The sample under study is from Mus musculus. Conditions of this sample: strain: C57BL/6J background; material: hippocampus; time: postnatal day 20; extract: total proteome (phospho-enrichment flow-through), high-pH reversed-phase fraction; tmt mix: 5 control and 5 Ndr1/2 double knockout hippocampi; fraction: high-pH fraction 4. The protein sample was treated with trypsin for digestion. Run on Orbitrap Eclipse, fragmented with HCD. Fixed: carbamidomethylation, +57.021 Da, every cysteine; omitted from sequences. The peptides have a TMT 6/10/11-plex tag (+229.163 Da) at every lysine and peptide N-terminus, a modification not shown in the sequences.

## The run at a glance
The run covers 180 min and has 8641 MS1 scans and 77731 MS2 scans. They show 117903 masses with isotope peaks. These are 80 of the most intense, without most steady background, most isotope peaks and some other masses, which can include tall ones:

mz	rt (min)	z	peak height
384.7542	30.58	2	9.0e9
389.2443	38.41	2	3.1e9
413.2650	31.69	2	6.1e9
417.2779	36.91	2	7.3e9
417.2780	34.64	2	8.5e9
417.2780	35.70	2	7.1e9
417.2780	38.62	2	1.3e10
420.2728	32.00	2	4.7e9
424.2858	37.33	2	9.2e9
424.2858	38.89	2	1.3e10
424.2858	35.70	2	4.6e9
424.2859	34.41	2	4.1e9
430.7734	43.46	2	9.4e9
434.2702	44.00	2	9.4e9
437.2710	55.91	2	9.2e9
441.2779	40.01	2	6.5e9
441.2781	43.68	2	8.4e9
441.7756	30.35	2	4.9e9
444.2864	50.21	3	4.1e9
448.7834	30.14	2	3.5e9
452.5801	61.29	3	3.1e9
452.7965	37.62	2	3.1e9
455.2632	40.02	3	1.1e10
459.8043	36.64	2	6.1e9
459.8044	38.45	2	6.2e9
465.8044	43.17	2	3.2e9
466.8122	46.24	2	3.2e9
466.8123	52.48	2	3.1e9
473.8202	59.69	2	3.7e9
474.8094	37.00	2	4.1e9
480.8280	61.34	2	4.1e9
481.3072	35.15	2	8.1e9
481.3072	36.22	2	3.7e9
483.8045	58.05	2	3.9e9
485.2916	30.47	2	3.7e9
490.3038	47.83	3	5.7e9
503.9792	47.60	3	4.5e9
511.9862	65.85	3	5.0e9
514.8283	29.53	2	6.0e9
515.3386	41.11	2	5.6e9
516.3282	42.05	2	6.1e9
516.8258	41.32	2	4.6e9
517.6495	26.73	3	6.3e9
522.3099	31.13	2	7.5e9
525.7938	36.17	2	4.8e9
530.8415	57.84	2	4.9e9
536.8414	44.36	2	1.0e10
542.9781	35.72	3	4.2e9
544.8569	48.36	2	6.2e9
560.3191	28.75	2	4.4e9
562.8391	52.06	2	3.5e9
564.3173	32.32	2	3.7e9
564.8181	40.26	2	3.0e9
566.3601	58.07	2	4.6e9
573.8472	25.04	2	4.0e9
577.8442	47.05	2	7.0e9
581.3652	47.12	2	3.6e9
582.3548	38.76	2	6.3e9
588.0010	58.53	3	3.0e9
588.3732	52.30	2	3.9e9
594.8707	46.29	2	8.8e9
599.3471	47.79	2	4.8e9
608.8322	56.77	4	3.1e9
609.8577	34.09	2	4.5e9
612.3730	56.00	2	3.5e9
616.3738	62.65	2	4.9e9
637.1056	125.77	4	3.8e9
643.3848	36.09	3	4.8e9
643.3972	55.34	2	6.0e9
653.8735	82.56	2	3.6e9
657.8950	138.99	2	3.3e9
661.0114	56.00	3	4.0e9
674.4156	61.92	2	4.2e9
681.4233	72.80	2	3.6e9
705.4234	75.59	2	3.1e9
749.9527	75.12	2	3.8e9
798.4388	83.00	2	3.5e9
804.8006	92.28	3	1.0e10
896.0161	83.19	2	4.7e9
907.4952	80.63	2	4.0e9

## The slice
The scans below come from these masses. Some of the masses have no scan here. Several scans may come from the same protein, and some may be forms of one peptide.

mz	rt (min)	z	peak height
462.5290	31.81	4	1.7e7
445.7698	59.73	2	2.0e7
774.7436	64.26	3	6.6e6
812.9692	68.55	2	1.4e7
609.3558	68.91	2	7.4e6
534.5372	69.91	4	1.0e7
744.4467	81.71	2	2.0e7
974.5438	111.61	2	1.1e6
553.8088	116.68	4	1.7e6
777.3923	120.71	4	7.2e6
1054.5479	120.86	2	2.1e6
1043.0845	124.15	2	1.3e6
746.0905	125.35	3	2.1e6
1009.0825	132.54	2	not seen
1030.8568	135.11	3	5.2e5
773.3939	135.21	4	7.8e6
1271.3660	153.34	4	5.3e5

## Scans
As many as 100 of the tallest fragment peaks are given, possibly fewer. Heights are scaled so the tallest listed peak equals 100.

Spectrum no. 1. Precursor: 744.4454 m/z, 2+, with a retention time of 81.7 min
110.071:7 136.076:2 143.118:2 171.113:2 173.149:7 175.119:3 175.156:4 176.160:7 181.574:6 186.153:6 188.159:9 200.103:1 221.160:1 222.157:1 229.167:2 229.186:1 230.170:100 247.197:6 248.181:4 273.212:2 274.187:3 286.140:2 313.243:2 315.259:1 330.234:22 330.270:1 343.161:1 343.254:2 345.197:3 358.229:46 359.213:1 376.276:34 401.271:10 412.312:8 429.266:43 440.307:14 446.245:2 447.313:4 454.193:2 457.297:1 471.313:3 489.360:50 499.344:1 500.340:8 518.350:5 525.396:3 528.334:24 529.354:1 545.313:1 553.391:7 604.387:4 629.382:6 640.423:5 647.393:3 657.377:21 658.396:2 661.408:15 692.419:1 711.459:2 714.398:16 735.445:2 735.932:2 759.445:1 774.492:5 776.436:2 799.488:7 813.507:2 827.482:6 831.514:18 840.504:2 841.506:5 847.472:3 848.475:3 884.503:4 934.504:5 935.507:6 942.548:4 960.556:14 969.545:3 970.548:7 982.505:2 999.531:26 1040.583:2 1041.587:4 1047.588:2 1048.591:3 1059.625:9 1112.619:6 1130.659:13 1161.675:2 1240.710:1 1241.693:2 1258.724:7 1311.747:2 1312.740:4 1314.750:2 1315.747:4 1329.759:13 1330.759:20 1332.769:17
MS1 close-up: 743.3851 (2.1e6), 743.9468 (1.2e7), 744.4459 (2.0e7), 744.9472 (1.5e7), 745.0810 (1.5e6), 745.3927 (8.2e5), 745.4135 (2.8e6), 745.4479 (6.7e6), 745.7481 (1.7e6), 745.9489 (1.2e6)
Putative IDs:
1. QAVEGLGDLK (0.99)
From: Histidine--tRNA ligase, cytoplasmic (Hars1, Q61035)
Ions assigned: y1 +K (376.28); y2 +L (489.36); y3 +D (604.39); y4 +G (661.41); y5 +L (774.49); y6 +G (831.51); y7 +E (960.56); y8 +V (1059.63); y9 +A (1130.66); b1 +Q (358.23); b2 +A (429.27); b3 +V (528.33); b4 +E (657.38); b5 +G (714.40); b6 +L (827.48); b7 +G (884.50); b8 +D (999.53); b9 +L (1112.62); y6-18 (813.51); y7-18 (942.55); b8-17 (982.51); a1 (330.23); a2 (401.27); a3 (500.34); a4 (629.38); a6 (799.49); p-18^2 (735.45); p-17^2 (735.93); internal-AV-28 (143.12); internal-AV (171.11); internal-VEG (286.14); internal-GLGD (343.16); cleaved tag (230.17)

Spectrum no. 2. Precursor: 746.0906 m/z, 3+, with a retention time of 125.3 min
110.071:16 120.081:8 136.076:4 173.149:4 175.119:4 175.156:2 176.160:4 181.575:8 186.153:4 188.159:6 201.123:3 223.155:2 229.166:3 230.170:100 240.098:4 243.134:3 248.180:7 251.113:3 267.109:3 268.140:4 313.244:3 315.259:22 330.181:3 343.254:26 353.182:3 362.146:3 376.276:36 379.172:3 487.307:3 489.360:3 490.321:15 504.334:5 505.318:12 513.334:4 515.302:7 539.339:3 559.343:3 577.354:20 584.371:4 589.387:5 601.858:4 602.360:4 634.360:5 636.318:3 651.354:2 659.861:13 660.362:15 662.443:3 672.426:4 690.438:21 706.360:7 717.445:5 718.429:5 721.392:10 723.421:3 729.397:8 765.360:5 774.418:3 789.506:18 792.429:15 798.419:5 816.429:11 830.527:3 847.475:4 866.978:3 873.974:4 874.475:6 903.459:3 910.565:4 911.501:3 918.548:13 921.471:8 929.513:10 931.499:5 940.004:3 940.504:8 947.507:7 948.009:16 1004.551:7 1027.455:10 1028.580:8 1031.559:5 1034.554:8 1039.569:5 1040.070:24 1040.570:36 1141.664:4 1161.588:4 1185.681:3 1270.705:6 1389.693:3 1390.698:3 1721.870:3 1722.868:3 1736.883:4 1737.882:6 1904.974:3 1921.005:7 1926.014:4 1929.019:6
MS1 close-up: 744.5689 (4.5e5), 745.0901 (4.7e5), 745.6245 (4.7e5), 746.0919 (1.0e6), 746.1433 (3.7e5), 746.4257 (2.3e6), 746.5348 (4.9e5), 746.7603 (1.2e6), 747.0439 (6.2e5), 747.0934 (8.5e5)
Putative IDs:
1. IFSIVEQRLEASEEK (0.99)
From: Histidine--tRNA ligase, cytoplasmic (Hars1, Q61035)
Ions assigned: y1 +K (376.28); y2 +E (505.32); y3 +E (634.36); y4 +S (721.39); y5 +A (792.43); y6 +E (921.47); y7 +L (1034.55); y9^2 +QR (659.86); y13^2 (873.97); y14^2 +F (947.51); b1 +I (343.25); b2 +F (490.32); b3 +S (577.35); b4 +I (690.44); b5 +V (789.51); b6 +E (918.55); b8^2 +QR (601.86); y2-18 (487.31); y5-18 (774.42); y6-18 (903.46); y9-17^2 (651.35); b3-18 (559.34); b4-18 (672.43); b8-17 (1185.68); a1 (315.26); a4 (662.44); imm. F (120.08); cleaved tag (230.17); b8^2 isotope (602.36); y9^2 isotope (660.36); y13^2 isotope (874.48)

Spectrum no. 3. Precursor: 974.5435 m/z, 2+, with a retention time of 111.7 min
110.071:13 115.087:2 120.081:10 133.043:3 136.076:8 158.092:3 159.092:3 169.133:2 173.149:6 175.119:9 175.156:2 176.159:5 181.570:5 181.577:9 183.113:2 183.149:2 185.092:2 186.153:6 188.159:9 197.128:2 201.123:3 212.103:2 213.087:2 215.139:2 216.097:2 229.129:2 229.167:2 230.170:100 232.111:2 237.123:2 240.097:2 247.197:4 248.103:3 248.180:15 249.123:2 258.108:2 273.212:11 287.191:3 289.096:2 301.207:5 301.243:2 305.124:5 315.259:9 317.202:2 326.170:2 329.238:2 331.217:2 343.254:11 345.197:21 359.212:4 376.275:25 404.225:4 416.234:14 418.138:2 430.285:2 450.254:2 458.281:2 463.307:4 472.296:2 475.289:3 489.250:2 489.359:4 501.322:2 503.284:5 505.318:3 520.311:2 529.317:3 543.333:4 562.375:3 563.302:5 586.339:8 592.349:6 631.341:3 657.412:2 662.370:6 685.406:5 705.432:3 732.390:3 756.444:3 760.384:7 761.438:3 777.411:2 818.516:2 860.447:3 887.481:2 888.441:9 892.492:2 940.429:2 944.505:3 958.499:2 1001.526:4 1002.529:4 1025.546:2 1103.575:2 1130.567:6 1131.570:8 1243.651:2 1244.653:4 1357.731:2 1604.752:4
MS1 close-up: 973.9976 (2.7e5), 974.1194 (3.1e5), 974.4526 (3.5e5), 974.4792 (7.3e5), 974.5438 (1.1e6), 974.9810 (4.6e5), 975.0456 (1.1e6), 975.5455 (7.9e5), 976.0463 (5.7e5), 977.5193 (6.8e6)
Putative IDs:
1. LCQEQLELLSEK (0.99)
From: Caspase activity and apoptosis inhibitor 1 (Caap1, Q8VDY9)
Ions assigned: y1 +K (376.28); y2 +E (505.32); y3 +S (592.35); y4 +L (705.43); y5 +L (818.52); b1 +L (343.25); b2 +C (503.28); b3 +Q (631.34); b4 +E (760.38); b5 +Q (888.44); b6 +L (1001.53); b7 +E (1130.57); b8 +L (1243.65); y8-17^2 (586.34); a1 (315.26); a2 (475.29); a4 (732.39); a5 (860.45); imm. C(cam) (133.04); cleaved tag (230.17); b6 isotope (1002.53); b7 isotope (1131.57)

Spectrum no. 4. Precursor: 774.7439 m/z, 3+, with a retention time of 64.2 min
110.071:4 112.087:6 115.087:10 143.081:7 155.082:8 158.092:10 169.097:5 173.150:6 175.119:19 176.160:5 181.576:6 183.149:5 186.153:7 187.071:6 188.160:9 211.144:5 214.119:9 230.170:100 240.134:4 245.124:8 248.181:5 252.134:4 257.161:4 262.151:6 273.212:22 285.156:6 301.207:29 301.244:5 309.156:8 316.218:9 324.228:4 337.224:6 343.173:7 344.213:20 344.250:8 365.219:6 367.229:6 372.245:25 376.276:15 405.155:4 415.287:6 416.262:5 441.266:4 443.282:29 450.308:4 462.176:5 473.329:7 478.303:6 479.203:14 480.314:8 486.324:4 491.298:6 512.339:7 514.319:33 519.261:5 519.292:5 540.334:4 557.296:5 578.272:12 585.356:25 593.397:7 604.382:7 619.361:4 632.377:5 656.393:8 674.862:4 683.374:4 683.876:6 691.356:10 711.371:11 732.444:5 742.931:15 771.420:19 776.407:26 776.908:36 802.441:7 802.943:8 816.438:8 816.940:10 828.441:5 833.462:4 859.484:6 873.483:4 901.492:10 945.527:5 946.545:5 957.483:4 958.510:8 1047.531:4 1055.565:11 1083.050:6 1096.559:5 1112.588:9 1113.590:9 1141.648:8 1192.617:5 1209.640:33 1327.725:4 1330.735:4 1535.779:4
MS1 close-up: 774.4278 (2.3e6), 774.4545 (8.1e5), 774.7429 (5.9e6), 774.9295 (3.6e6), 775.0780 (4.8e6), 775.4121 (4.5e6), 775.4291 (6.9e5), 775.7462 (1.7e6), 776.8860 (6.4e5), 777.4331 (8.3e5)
Putative IDs:
1. AAAAAADGERPGPGPLLVGCSR (0.99)
From: FMR1 autosomal homolog 2 (Fxr2, A0A991EKZ2)
Ions assigned: y1 +R (175.12); y2 +S (262.15); y4 +GC (479.20); y5 +V (578.27); y6 +L (691.36); y8 +PL (901.49); y9 +G (958.51); y10 +P (1055.57); y11 +G (1112.59); y12 +P (1209.64); y13^2 +R (683.37); y15^2 +GE (776.41); b1 +A (301.21); b2 +A (372.25); b3 +A (443.28); b4 +A (514.32); b5 +A (585.36); b6 +A (656.39); b7 +D (771.42); b8 +G (828.44); b9 +E (957.48); b10 +R (1113.59); b10^2 (557.30); b14^2 (711.37); b16^2 +PL (816.44); y1-17 (158.09); y2-17 (245.12); y3-17 (405.16); y4-17 (462.18); y13-17^2 (674.86); b10-17 (1096.56); b11-18 (1192.62); a1 (273.21); a2 (344.25); a3 (415.29); a4 (486.32); internal-AA-28 (115.09); internal-AA (143.08); internal-PG (155.08); internal-PL-28 (183.15); internal-AD (187.07); internal-PL (211.14); internal-AAA (214.12); internal-PGP (252.13); internal-AAAA (285.16); internal-PGPG (309.16); internal-PLL (324.23); internal-GER (343.17); internal-PGPL (365.22); internal-PGPLL (478.30); internal-PGPGPL (519.29); imm. R-17 (112.09); cleaved tag (230.17); y13^2 isotope (683.88); y15^2 isotope (776.91); b16^2 isotope (816.94)

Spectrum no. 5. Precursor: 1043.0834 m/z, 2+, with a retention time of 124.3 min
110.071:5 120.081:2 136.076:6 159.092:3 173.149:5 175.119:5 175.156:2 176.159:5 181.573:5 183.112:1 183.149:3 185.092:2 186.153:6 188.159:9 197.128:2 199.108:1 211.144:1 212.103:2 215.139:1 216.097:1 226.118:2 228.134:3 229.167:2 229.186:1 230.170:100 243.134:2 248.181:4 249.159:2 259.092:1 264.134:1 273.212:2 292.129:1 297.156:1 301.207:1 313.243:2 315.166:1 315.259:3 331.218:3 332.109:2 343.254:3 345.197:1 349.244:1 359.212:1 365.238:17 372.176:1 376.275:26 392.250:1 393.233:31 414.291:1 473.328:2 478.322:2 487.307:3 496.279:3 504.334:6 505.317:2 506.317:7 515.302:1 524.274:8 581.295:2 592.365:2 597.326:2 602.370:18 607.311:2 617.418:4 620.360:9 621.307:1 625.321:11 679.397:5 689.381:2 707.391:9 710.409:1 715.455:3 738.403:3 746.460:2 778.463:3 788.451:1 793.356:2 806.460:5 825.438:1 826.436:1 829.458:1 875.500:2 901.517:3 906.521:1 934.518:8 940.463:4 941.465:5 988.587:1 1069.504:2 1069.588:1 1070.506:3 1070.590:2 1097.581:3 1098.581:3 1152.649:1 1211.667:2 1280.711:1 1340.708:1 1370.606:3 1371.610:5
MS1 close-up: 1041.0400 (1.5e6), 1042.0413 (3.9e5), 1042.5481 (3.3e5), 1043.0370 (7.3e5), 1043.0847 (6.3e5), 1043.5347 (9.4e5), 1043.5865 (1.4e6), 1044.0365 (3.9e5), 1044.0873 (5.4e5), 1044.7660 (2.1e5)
Putative IDs:
1. YLNSVQYIEELQK (0.99)
From: Ras-specific guanine nucleotide-releasing factor RalGPS2 (Ralgps2, Q9ERD6)
Ions assigned: y1 +K (376.28); y2 +Q (504.33); y3 +L (617.42); y4 +E (746.46); y5 +E (875.50); y6 +I (988.59); b1 +Y (393.23); b2 +L (506.32); b3 +N (620.36); b4 +S (707.39); b5 +V (806.46); b6 +Q (934.52); b7 +Y (1097.58); y2-17 (487.31); b4-18 (689.38); b5-18 (788.45); a1 (365.24); a2 (478.32); a3 (592.37); a4 (679.40); a5 (778.46); a6 (906.52); a7 (1069.59); internal-LNS-18 (297.16); internal-LNS (315.17); internal-IEE (372.18); imm. Y (136.08); cleaved tag (230.17); a7 isotope (1070.59); b7 isotope (1098.58)

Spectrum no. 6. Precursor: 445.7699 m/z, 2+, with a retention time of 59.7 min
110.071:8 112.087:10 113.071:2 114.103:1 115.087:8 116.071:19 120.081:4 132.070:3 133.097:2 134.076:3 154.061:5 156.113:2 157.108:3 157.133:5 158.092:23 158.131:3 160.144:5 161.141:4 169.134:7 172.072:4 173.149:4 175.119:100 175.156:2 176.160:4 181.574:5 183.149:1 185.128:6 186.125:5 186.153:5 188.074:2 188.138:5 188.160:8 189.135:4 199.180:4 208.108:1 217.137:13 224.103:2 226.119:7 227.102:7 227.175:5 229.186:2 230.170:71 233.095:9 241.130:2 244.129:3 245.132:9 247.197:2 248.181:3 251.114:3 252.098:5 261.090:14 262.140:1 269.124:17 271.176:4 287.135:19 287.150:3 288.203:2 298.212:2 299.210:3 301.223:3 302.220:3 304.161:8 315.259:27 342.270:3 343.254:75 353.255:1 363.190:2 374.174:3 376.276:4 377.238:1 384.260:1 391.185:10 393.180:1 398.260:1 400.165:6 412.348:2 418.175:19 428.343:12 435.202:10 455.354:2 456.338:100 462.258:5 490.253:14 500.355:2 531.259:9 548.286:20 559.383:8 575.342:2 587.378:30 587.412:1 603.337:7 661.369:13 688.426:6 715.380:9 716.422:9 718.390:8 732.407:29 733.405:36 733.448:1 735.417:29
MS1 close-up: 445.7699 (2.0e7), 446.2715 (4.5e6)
Putative IDs: none found

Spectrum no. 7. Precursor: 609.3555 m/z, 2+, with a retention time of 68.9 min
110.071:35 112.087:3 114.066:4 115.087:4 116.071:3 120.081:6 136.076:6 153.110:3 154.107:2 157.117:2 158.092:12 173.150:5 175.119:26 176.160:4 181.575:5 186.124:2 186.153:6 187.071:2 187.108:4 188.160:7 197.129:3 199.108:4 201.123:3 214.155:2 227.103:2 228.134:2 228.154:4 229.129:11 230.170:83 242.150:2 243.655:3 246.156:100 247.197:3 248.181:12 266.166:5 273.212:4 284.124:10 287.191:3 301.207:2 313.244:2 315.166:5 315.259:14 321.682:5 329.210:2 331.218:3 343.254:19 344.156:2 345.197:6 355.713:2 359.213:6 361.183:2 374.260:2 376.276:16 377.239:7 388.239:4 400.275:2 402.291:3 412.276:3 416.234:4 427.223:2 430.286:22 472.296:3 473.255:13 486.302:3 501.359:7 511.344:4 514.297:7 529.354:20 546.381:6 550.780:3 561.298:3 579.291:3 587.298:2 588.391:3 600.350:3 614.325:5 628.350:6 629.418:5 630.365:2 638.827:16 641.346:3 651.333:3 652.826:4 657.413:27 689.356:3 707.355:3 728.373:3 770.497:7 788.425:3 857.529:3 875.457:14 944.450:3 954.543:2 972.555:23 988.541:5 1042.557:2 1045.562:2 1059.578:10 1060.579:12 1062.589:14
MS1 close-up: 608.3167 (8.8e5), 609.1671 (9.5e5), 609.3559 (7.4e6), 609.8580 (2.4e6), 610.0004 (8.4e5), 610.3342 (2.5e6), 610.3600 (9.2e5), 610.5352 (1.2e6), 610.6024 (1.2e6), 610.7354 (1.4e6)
Putative IDs:
1. LSVQLSDAR (0.99)
From: CUE domain-containing protein 2 (Cuedc2, Q9CXX9)
Ions assigned: y1 +R (175.12); y2 +A (246.16); y3 +D (361.18); y5 +LS (561.30); y6 +Q (689.36); y7 +V (788.43); y8 +S (875.46); b1 +L (343.25); b2 +S (430.29); b3 +V (529.35); b4 +Q (657.41); b5 +L (770.50); b6 +S (857.53); b7 +D (972.56); y1-17 (158.09); y2-17 (229.13); y3-17 (344.16); b2-18 (412.28); b3-18 (511.34); b7-18 (954.54); a1 (315.26); a2 (402.29); a3 (501.36); a4 (629.42); p-18^2 (600.35); internal-DA (187.07); internal-SV (187.11); internal-LS (201.12); internal-QL-28 (214.16); internal-VQ (228.13); internal-QL (242.15); internal-SVQ (315.17); imm. R-17 (112.09); cleaved tag (230.17)

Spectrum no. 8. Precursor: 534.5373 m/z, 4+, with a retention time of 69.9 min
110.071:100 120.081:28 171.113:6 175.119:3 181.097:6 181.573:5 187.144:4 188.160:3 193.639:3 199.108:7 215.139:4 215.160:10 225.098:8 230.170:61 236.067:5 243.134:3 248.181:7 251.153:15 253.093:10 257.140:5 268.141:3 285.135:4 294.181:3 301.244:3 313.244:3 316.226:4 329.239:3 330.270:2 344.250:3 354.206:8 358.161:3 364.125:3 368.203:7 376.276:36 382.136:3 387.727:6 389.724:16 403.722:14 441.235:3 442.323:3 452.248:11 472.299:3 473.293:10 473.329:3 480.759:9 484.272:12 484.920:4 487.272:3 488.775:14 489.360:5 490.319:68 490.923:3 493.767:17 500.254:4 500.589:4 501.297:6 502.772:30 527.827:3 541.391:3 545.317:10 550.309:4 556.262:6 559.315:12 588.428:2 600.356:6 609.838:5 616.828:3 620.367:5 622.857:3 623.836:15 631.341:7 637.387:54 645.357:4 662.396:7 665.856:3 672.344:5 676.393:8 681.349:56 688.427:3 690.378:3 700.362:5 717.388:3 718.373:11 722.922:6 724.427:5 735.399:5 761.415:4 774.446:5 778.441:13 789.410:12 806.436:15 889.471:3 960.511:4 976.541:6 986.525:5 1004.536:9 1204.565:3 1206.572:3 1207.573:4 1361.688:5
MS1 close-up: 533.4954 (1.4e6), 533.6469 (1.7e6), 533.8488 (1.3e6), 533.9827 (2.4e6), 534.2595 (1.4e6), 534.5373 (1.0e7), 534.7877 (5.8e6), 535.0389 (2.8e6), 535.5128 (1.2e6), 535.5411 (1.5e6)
Putative IDs:
1. RDFSAPTLEDHFNK (0.99)
From: Microfibrillar-associated protein 1A (Mfap1a, C0HKD8)
Ions assigned: y1 +K (376.28); y2 +N (490.32); y3 +F (637.39); y4 +H (774.45); y4^2 (387.73); y5 +D (889.47); y8^2 +TLE (616.83); b1^2 +R (193.64); b2 +D (501.30); b2^2 (251.15); b4 +FS (735.40); b4^2 (368.20); b5 +A (806.44); b5^2 (403.72); b6^2 +P (452.25); b7 +T (1004.54); b7^2 (502.77); b8^2 +L (559.32); b9^2 +E (623.84); b10 +D (1361.69); b10^2 (681.35); b11^3 +H (500.25); y2-17 (473.29); b2-17 (484.27); b3-17 (631.34); b4-18 (717.39); b4-17 (718.37); b5-17 (789.41); b7-18 (986.53); b7-18^2 (493.77); b8-18^2 (550.31); b10-18^2 (672.34); a3 (620.37); a5 (778.44); a7 (976.54); internal-PT-28 (171.11); internal-PT-18 (181.10); internal-TL-28 (187.14); internal-PT (199.11); internal-TL (215.14); internal-DH-28 (225.10); internal-LE (243.13); internal-DH (253.09); internal-HF-28 (257.14); internal-HF (285.14); internal-LED (358.16); internal-EDH-18 (364.13); internal-EDH (382.14); internal-PTLE (441.24); internal-PTLED (556.26); imm. H (110.07); imm. F (120.08); cleaved tag (230.17); b11^3 isotope (500.59)

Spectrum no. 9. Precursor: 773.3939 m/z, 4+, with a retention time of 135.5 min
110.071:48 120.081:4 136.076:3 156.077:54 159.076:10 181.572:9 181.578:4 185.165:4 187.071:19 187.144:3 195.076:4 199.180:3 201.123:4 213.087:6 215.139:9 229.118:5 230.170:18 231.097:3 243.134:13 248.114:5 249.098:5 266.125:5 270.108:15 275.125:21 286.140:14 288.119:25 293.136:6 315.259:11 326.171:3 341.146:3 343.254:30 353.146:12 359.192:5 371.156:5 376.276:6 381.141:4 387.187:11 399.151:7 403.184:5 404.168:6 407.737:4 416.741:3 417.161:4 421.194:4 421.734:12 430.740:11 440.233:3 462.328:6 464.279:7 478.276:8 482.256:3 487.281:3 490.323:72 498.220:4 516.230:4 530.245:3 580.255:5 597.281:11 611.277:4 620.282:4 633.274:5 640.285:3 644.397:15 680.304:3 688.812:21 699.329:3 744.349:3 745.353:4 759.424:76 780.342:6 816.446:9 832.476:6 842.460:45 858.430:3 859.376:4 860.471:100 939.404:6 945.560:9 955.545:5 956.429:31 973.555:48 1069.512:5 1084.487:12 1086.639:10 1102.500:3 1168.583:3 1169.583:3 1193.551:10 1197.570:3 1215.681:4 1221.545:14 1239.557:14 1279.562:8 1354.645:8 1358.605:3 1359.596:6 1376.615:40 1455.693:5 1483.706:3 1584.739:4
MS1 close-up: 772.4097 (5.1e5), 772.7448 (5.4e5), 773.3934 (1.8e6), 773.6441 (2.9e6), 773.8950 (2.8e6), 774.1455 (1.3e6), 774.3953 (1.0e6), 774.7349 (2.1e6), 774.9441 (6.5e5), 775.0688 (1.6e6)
Putative IDs:
1. IFPGDTILETGEVIPPMRDFPDQHH (0.99)
From: NADH dehydrogenase [ubiquinone] 1 beta subcomplex subunit 6 (Ndufb6, Q3UIU2)
Ions assigned: y1 +H (156.08); y2 +H (293.14); y3 +Q (421.19); y5 +PD (633.27); y6 +F (780.34); y10 (1279.56); y10^2 (640.29); y11 +P (1376.62); y11^2 (688.81); y12^2 +I (745.35); b1 +I (343.25); b2 +F (490.32); b4 +PG (644.40); b5 +D (759.42); b6 +T (860.47); b7 +I (973.56); b8 +L (1086.64); b9 +E (1215.68); y2-18 (275.13); y3-18 (403.18); y3-17 (404.17); y11-18 (1358.61); y11-17 (1359.60); y11-17^2 (680.30); b6-18 (842.46); b7-18 (955.55); a1 (315.26); a2 (462.33); a6 (832.48); a7 (945.56); internal-TG (159.08); internal-GE (187.07); internal-TI-28 (187.14); internal-EV-28 (201.12); internal-PD (213.09); internal-TI (215.14); internal-EV (229.12); internal-ET (231.10); internal-LE (243.13); internal-QH (266.13); internal-PGD (270.11); internal-GEV (286.14); internal-ETG (288.12); internal-PDQ (341.15); internal-PGDT (371.16); internal-GDTI (387.19); internal-ETGE (417.16); internal-PPMR (482.26); internal-PPMRD (597.28); internal-PPMRDF (744.35); imm. H (110.07); imm. F (120.08); cleaved tag (230.17)

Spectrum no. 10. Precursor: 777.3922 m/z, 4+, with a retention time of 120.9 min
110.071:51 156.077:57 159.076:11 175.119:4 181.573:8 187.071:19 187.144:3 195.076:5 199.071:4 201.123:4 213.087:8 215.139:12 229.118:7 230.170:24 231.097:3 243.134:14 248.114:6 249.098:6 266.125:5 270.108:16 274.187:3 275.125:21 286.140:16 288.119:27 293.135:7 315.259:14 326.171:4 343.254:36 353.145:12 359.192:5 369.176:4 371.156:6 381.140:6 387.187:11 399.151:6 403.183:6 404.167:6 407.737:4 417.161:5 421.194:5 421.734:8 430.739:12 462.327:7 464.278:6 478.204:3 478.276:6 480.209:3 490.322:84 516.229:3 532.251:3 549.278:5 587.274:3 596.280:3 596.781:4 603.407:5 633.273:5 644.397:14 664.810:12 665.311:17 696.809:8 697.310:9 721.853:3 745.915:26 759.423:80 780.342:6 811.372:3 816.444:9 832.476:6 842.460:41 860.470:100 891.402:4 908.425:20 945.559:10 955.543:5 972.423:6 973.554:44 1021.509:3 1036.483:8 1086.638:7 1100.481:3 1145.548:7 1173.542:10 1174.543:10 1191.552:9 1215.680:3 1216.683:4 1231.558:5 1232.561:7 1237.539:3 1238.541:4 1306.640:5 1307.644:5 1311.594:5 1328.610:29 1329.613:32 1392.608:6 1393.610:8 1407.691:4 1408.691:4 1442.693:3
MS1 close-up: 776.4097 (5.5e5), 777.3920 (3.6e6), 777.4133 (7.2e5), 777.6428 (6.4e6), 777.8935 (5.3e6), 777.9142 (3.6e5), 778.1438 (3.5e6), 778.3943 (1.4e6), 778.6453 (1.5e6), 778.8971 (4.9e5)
Relative to scan 9, the neutral mass is about 15.99 Da heavier. Shared peaks include that scan's b7, b8, b9, y1, y2, y3, y5 and y6. Moved by the same mass, divided by the ion's charge: that scan's y11 to 1392.61, y11^2 to 696.81.
Putative IDs:
1. IFPGDTILETGEVIPPM(ox)RDFPDQHH (0.99)
From: NADH dehydrogenase [ubiquinone] 1 beta subcomplex subunit 6 (Ndufb6, Q3UIU2)
Ions assigned: y1 +H (156.08); y2 +H (293.14); y3 +Q (421.19); y5 +PD (633.27); y6 +F (780.34); y11 (1392.61); y11^2 (696.81); b1 +I (343.25); b2 +F (490.32); b4 +PG (644.40); b5 +D (759.42); b6 +T (860.47); b7 +I (973.55); b8 +L (1086.64); b9 +E (1215.68); y2-18 (275.13); y3-18 (403.18); y3-17 (404.17); y10-64 (1231.56); y11-64 (1328.61); y11-64^2 (664.81); b6-18 (842.46); b7-18 (955.54); a1 (315.26); a2 (462.33); a6 (832.48); a7 (945.56); internal-TG (159.08); internal-GE (187.07); internal-TI-28 (187.14); internal-EV-28 (201.12); internal-PD (213.09); internal-TI (215.14); internal-EV (229.12); internal-ET (231.10); internal-LE (243.13); internal-QH (266.13); internal-PGD (270.11); internal-GEV (286.14); internal-ETG (288.12); internal-PGDT (371.16); internal-GDTI (387.19); internal-ETGE (417.16); internal-PDQH (478.20); imm. H (110.07); cleaved tag (230.17); y11-64^2 isotope (665.31); y11^2 isotope (697.31); b9 isotope (1216.68); y10-64 isotope (1232.56); y11-64 isotope (1329.61); y11 isotope (1393.61)

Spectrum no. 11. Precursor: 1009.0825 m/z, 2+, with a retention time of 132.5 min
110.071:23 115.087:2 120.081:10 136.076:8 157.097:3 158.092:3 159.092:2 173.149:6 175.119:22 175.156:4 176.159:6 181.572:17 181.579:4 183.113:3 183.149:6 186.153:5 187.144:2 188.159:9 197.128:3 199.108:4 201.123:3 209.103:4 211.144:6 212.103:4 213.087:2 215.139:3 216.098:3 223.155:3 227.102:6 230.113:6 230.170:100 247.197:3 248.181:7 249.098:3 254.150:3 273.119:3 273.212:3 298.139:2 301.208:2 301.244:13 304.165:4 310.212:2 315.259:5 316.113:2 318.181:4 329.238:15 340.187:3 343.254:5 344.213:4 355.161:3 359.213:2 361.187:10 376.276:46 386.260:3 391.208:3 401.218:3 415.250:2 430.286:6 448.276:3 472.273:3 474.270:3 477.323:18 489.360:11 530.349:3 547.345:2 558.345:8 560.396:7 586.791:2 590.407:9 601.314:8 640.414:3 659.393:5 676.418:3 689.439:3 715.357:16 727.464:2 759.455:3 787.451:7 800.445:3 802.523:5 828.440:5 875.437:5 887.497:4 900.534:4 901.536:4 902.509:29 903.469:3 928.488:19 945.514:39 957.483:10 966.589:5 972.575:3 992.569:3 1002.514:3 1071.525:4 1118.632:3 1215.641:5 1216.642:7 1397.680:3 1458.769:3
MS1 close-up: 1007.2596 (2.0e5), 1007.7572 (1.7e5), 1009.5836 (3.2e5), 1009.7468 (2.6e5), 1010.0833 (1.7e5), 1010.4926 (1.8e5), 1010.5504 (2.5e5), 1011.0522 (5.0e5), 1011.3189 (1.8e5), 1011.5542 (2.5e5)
Putative IDs:
1. VTQTQLAEDIEALK (0.99)
From: Transmembrane and coiled-coil domain protein 3 (Tmcc3, Q8R310)
Ions assigned: y1 +K (376.28); y2 +L (489.36); y3 +A (560.40); y4 +E (689.44); y5 +I (802.52); b1 +V (329.24); b2 +T (430.29); b3 +Q (558.35); b4 +T (659.39); b5 +Q (787.45); b6 +L (900.53); b9 +AED (1215.64); a1 (301.24); a3 (530.35); a5 (759.46); cleaved tag (230.17); b9 isotope (1216.64)

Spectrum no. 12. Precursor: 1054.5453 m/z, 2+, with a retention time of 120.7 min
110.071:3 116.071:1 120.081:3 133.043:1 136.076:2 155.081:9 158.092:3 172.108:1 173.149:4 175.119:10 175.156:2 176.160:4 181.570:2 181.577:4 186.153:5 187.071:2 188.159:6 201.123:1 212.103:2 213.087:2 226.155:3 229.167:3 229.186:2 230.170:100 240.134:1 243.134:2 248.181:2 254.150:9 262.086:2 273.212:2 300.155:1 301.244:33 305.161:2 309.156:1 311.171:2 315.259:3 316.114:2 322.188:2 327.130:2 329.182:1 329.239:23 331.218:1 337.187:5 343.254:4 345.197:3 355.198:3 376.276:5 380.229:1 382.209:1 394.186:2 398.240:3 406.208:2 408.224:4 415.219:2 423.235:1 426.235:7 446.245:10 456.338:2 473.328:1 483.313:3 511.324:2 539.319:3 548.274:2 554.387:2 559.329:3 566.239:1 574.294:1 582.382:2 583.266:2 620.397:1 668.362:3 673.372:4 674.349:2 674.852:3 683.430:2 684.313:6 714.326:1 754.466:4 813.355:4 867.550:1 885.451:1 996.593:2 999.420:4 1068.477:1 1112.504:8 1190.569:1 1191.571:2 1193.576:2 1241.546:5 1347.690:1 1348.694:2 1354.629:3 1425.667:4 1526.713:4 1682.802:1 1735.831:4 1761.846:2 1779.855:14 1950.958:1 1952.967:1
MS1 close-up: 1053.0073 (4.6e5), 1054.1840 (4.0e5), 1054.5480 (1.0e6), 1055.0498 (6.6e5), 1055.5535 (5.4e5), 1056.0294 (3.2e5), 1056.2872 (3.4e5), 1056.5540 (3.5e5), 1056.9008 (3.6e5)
Putative IDs:
1. VPGVTAIELGEETCTFR (0.99)
From: FMR1 autosomal homolog 2 (Fxr2, A0A991EKZ2)
Ions assigned: y1 +R (175.12); y2 +F (322.19); y3 +T (423.24); y4 +C (583.27); y5 +T (684.31); y6 +E (813.36); y8 +GE (999.42); y9 +L (1112.50); y10 +E (1241.55); y11 +I (1354.63); y12 +A (1425.67); y13 +T (1526.71); y15 +GV (1682.80); y16 +P (1779.86); b1 +V (329.24); b3 +PG (483.31); b4 +V (582.38); b5 +T (683.43); b6 +A (754.47); b7 +I (867.55); b8 +E (996.59); y1-17 (158.09); y2-17 (305.16); y3-17 (406.21); y4-17 (566.24); y16-18 (1761.85); a1 (301.24); a4 (554.39); internal-PGV (254.15); internal-ELG (300.16); internal-GEE (316.11); internal-GVTA (329.18); internal-PGVT (355.20); internal-TAIE (415.22); internal-PGVTA (426.24); internal-PGVTAI (539.32); imm. F (120.08); imm. C(cam) (133.04); cleaved tag (230.17)

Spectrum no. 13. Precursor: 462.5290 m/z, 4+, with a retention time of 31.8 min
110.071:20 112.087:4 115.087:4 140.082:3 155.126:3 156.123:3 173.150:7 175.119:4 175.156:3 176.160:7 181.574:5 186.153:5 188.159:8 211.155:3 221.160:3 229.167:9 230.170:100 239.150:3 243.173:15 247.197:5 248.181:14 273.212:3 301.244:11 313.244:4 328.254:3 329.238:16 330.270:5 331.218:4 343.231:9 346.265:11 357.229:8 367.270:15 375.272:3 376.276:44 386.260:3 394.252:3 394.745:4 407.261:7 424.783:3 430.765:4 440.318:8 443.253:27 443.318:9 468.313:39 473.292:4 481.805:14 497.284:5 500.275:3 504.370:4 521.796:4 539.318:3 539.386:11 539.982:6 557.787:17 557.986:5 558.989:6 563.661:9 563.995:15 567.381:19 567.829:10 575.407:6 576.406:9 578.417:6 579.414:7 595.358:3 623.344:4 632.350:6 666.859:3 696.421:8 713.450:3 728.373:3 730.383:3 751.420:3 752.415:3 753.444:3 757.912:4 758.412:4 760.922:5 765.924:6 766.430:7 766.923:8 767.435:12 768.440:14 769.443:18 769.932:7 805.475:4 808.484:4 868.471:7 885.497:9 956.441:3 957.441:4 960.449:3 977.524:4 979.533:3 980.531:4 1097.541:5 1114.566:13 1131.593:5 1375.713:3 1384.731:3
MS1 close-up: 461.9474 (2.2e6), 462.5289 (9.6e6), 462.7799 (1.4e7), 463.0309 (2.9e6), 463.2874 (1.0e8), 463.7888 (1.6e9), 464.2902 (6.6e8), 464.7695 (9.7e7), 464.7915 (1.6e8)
Putative IDs:
1. VRVEGDNDKK (0.99)
From: FMR1 autosomal homolog 2 (Fxr2, A0A991EKZ2)
Ions assigned: y1 +K (376.28); y2^2 +K (367.27); y3^2 +D (424.78); y4^2 +N (481.81); y5^2 +D (539.32); y6^2 +G (567.83); y7^2 +E (632.35); b1 +V (329.24); b2^2 +R (243.17); b4 +VE (713.45); b4^2 (357.23); b6 +GD (885.50); b6^2 (443.25); b7^2 +N (500.28); b8 +D (1114.57); b8^2 (557.79); y4-17^2 (473.29); y7-18^2 (623.34); y9-17^2 (751.42); b2-17 (468.31); b3-17 (567.38); b4-17 (696.42); b5-17 (753.44); b6-17 (868.47); b8-17 (1097.54); a1 (301.24); imm. R-17 (112.09); cleaved tag (230.17)

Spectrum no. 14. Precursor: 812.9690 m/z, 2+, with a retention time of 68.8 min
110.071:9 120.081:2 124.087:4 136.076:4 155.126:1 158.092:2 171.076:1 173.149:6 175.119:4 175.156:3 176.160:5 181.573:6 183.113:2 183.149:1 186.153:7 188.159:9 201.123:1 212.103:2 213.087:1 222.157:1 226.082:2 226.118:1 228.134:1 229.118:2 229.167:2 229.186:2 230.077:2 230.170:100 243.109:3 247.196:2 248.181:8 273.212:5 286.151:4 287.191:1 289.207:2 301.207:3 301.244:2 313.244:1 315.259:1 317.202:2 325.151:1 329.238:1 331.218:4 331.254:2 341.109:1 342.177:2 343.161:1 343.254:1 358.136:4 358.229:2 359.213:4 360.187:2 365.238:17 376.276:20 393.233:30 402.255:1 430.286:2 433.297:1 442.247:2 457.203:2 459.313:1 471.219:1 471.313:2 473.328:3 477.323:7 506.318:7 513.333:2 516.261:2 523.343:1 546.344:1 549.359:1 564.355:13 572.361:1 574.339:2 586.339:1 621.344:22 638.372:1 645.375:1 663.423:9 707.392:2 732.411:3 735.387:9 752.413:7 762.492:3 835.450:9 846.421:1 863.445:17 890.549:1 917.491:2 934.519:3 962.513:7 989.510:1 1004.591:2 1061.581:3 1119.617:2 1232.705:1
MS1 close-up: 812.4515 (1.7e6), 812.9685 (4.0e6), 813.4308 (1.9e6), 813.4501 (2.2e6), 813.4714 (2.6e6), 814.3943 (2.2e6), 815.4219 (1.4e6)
Putative IDs:
1. YIDNQVVSTK (0.99)
From: CUE domain-containing protein 2 (Cuedc2, Q9CXX9)
Ions assigned: y1 +K (376.28); y2 +T (477.32); y3 +S (564.36); y4 +V (663.42); y5 +V (762.49); y6 +Q (890.55); y7 +N (1004.59); y8 +D (1119.62); y9 +I (1232.71); b1 +Y (393.23); b2 +I (506.32); b3 +D (621.34); b4 +N (735.39); b5 +Q (863.45); b6 +V (962.51); b7 +V (1061.58); y2-18 (459.31); y3-18 (546.34); b5-17 (846.42); a1 (365.24); a4 (707.39); a5 (835.45); a6 (934.52); internal-NQV (342.18); internal-IDN (343.16); internal-DNQ (358.14); internal-DNQV (457.20); internal-IDNQ (471.22); imm. Y (136.08); cleaved tag (230.17)

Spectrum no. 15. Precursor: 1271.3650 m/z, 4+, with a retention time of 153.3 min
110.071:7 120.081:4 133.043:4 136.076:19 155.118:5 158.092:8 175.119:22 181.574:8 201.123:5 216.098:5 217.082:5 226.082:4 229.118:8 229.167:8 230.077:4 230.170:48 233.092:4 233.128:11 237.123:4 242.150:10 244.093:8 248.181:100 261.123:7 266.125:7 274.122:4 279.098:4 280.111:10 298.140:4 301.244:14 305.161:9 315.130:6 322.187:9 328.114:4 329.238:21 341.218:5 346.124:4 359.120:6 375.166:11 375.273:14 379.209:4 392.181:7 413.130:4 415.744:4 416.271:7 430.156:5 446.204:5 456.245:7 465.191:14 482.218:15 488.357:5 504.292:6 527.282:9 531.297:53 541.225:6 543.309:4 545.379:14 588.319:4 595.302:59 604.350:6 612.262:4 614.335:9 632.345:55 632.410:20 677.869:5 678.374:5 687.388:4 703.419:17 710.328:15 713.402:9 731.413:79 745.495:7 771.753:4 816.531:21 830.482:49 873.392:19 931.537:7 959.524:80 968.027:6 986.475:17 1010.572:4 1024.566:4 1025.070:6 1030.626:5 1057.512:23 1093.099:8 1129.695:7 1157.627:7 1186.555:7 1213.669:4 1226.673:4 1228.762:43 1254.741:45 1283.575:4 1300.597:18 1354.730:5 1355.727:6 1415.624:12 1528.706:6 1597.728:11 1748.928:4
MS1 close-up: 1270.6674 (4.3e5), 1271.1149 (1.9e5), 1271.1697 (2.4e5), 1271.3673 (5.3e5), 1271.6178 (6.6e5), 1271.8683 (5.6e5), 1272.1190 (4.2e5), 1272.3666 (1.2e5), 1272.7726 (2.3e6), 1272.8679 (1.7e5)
Putative IDs: unassigned

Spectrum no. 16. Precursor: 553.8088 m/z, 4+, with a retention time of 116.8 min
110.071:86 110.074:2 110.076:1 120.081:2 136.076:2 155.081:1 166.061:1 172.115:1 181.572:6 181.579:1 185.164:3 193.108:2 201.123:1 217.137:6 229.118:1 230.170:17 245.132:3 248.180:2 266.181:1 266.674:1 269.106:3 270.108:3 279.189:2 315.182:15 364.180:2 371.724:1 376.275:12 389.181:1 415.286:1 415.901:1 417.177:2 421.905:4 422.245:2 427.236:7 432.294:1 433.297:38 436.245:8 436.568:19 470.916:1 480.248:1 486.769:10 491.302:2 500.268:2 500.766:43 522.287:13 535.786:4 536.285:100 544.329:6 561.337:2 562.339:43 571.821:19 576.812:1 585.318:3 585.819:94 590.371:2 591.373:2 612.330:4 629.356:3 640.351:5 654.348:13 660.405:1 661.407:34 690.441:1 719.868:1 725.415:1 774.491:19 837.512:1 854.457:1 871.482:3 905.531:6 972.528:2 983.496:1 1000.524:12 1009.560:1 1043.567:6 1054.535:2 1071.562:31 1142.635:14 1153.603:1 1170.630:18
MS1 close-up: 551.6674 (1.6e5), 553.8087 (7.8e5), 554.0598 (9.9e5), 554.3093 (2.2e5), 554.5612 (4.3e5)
Putative IDs:
1. ARGDLEEAVHMLVEGK (0.99)
From: CUE domain-containing protein 2 (Cuedc2, Q9CXX9)
Ions assigned: y1 +K (376.28); y2 +G (433.30); y3 +E (562.34); y4 +V (661.41); y5 +L (774.49); y6 +M (905.53); b4 (629.36); b4^2 (315.18); b5^2 +L (371.72); b6 +E (871.48); b6^2 (436.25); b7 +E (1000.52); b7^2 (500.77); b8 +A (1071.56); b8^2 (536.29); b9 +V (1170.63); b9^2 (585.82); b10^2 +H (654.35); b10^3 (436.57); b11^2 +M (719.87); b11^3 (480.25); y2-18 (415.29); y3-18 (544.33); b4-17 (612.33); b5-17 (725.42); b6-17 (854.46); b6-18^2 (427.24); b7-17 (983.50); b8-17 (1054.54); b9-17 (1153.60); b9-18^2 (576.81); a7 (972.53); a8 (1043.57); a9 (1142.64); internal-DL-28 (201.12); internal-ML-28 (217.14); internal-DL (229.12); internal-ML (245.13); internal-HM (269.11); imm. H (110.07); cleaved tag (230.17)

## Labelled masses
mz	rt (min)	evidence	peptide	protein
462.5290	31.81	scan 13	VRVEGDNDKK	Fxr2
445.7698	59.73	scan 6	unknown	-
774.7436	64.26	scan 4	AAAAAADGERPGPGPLLVGCSR	Fxr2
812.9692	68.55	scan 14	YIDNQVVSTK	Cuedc2
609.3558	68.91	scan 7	LSVQLSDAR	Cuedc2
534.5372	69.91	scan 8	RDFSAPTLEDHFNK	Mfap1a
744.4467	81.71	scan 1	QAVEGLGDLK	Hars1
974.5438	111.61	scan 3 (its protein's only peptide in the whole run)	LCQEQLELLSEK	Caap1 (rests on one peptide)
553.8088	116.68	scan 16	ARGDLEEAVHMLVEGK	Cuedc2
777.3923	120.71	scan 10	IFPGDTILETGEVIPPM(ox)RDFPDQHH	Ndufb6
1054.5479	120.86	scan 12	VPGVTAIELGEETCTFR	Fxr2
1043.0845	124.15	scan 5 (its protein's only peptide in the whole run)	YLNSVQYIEELQK	Ralgps2 (rests on one peptide)
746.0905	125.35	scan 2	IFSIVEQRLEASEEK	Hars1
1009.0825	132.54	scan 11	VTQTQLAEDIEALK	Tmcc3
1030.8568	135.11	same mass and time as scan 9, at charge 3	IFPGDTILETGEVIPPMRDFPDQHH	Ndufb6
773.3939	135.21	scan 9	IFPGDTILETGEVIPPMRDFPDQHH	Ndufb6
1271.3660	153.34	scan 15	unknown	-

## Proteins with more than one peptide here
- Scans 1 and 2: 2 peptides of Histidine--tRNA ligase, cytoplasmic (Hars1, Q61035). These scans cover residues 294-303 and 389-403 of its 509 residues.
- Scans 4, 12 and 13: 3 peptides of FMR1 autosomal homolog 2 (Fxr2, A0A991EKZ2). These scans cover residues 6-27, 332-348 and 401-410 of its 749 residues.
- Scans 7, 14 and 16: 3 peptides of CUE domain-containing protein 2 (Cuedc2, Q9CXX9). These scans cover residues 83-91, 168-183 and 244-253 of its 284 residues.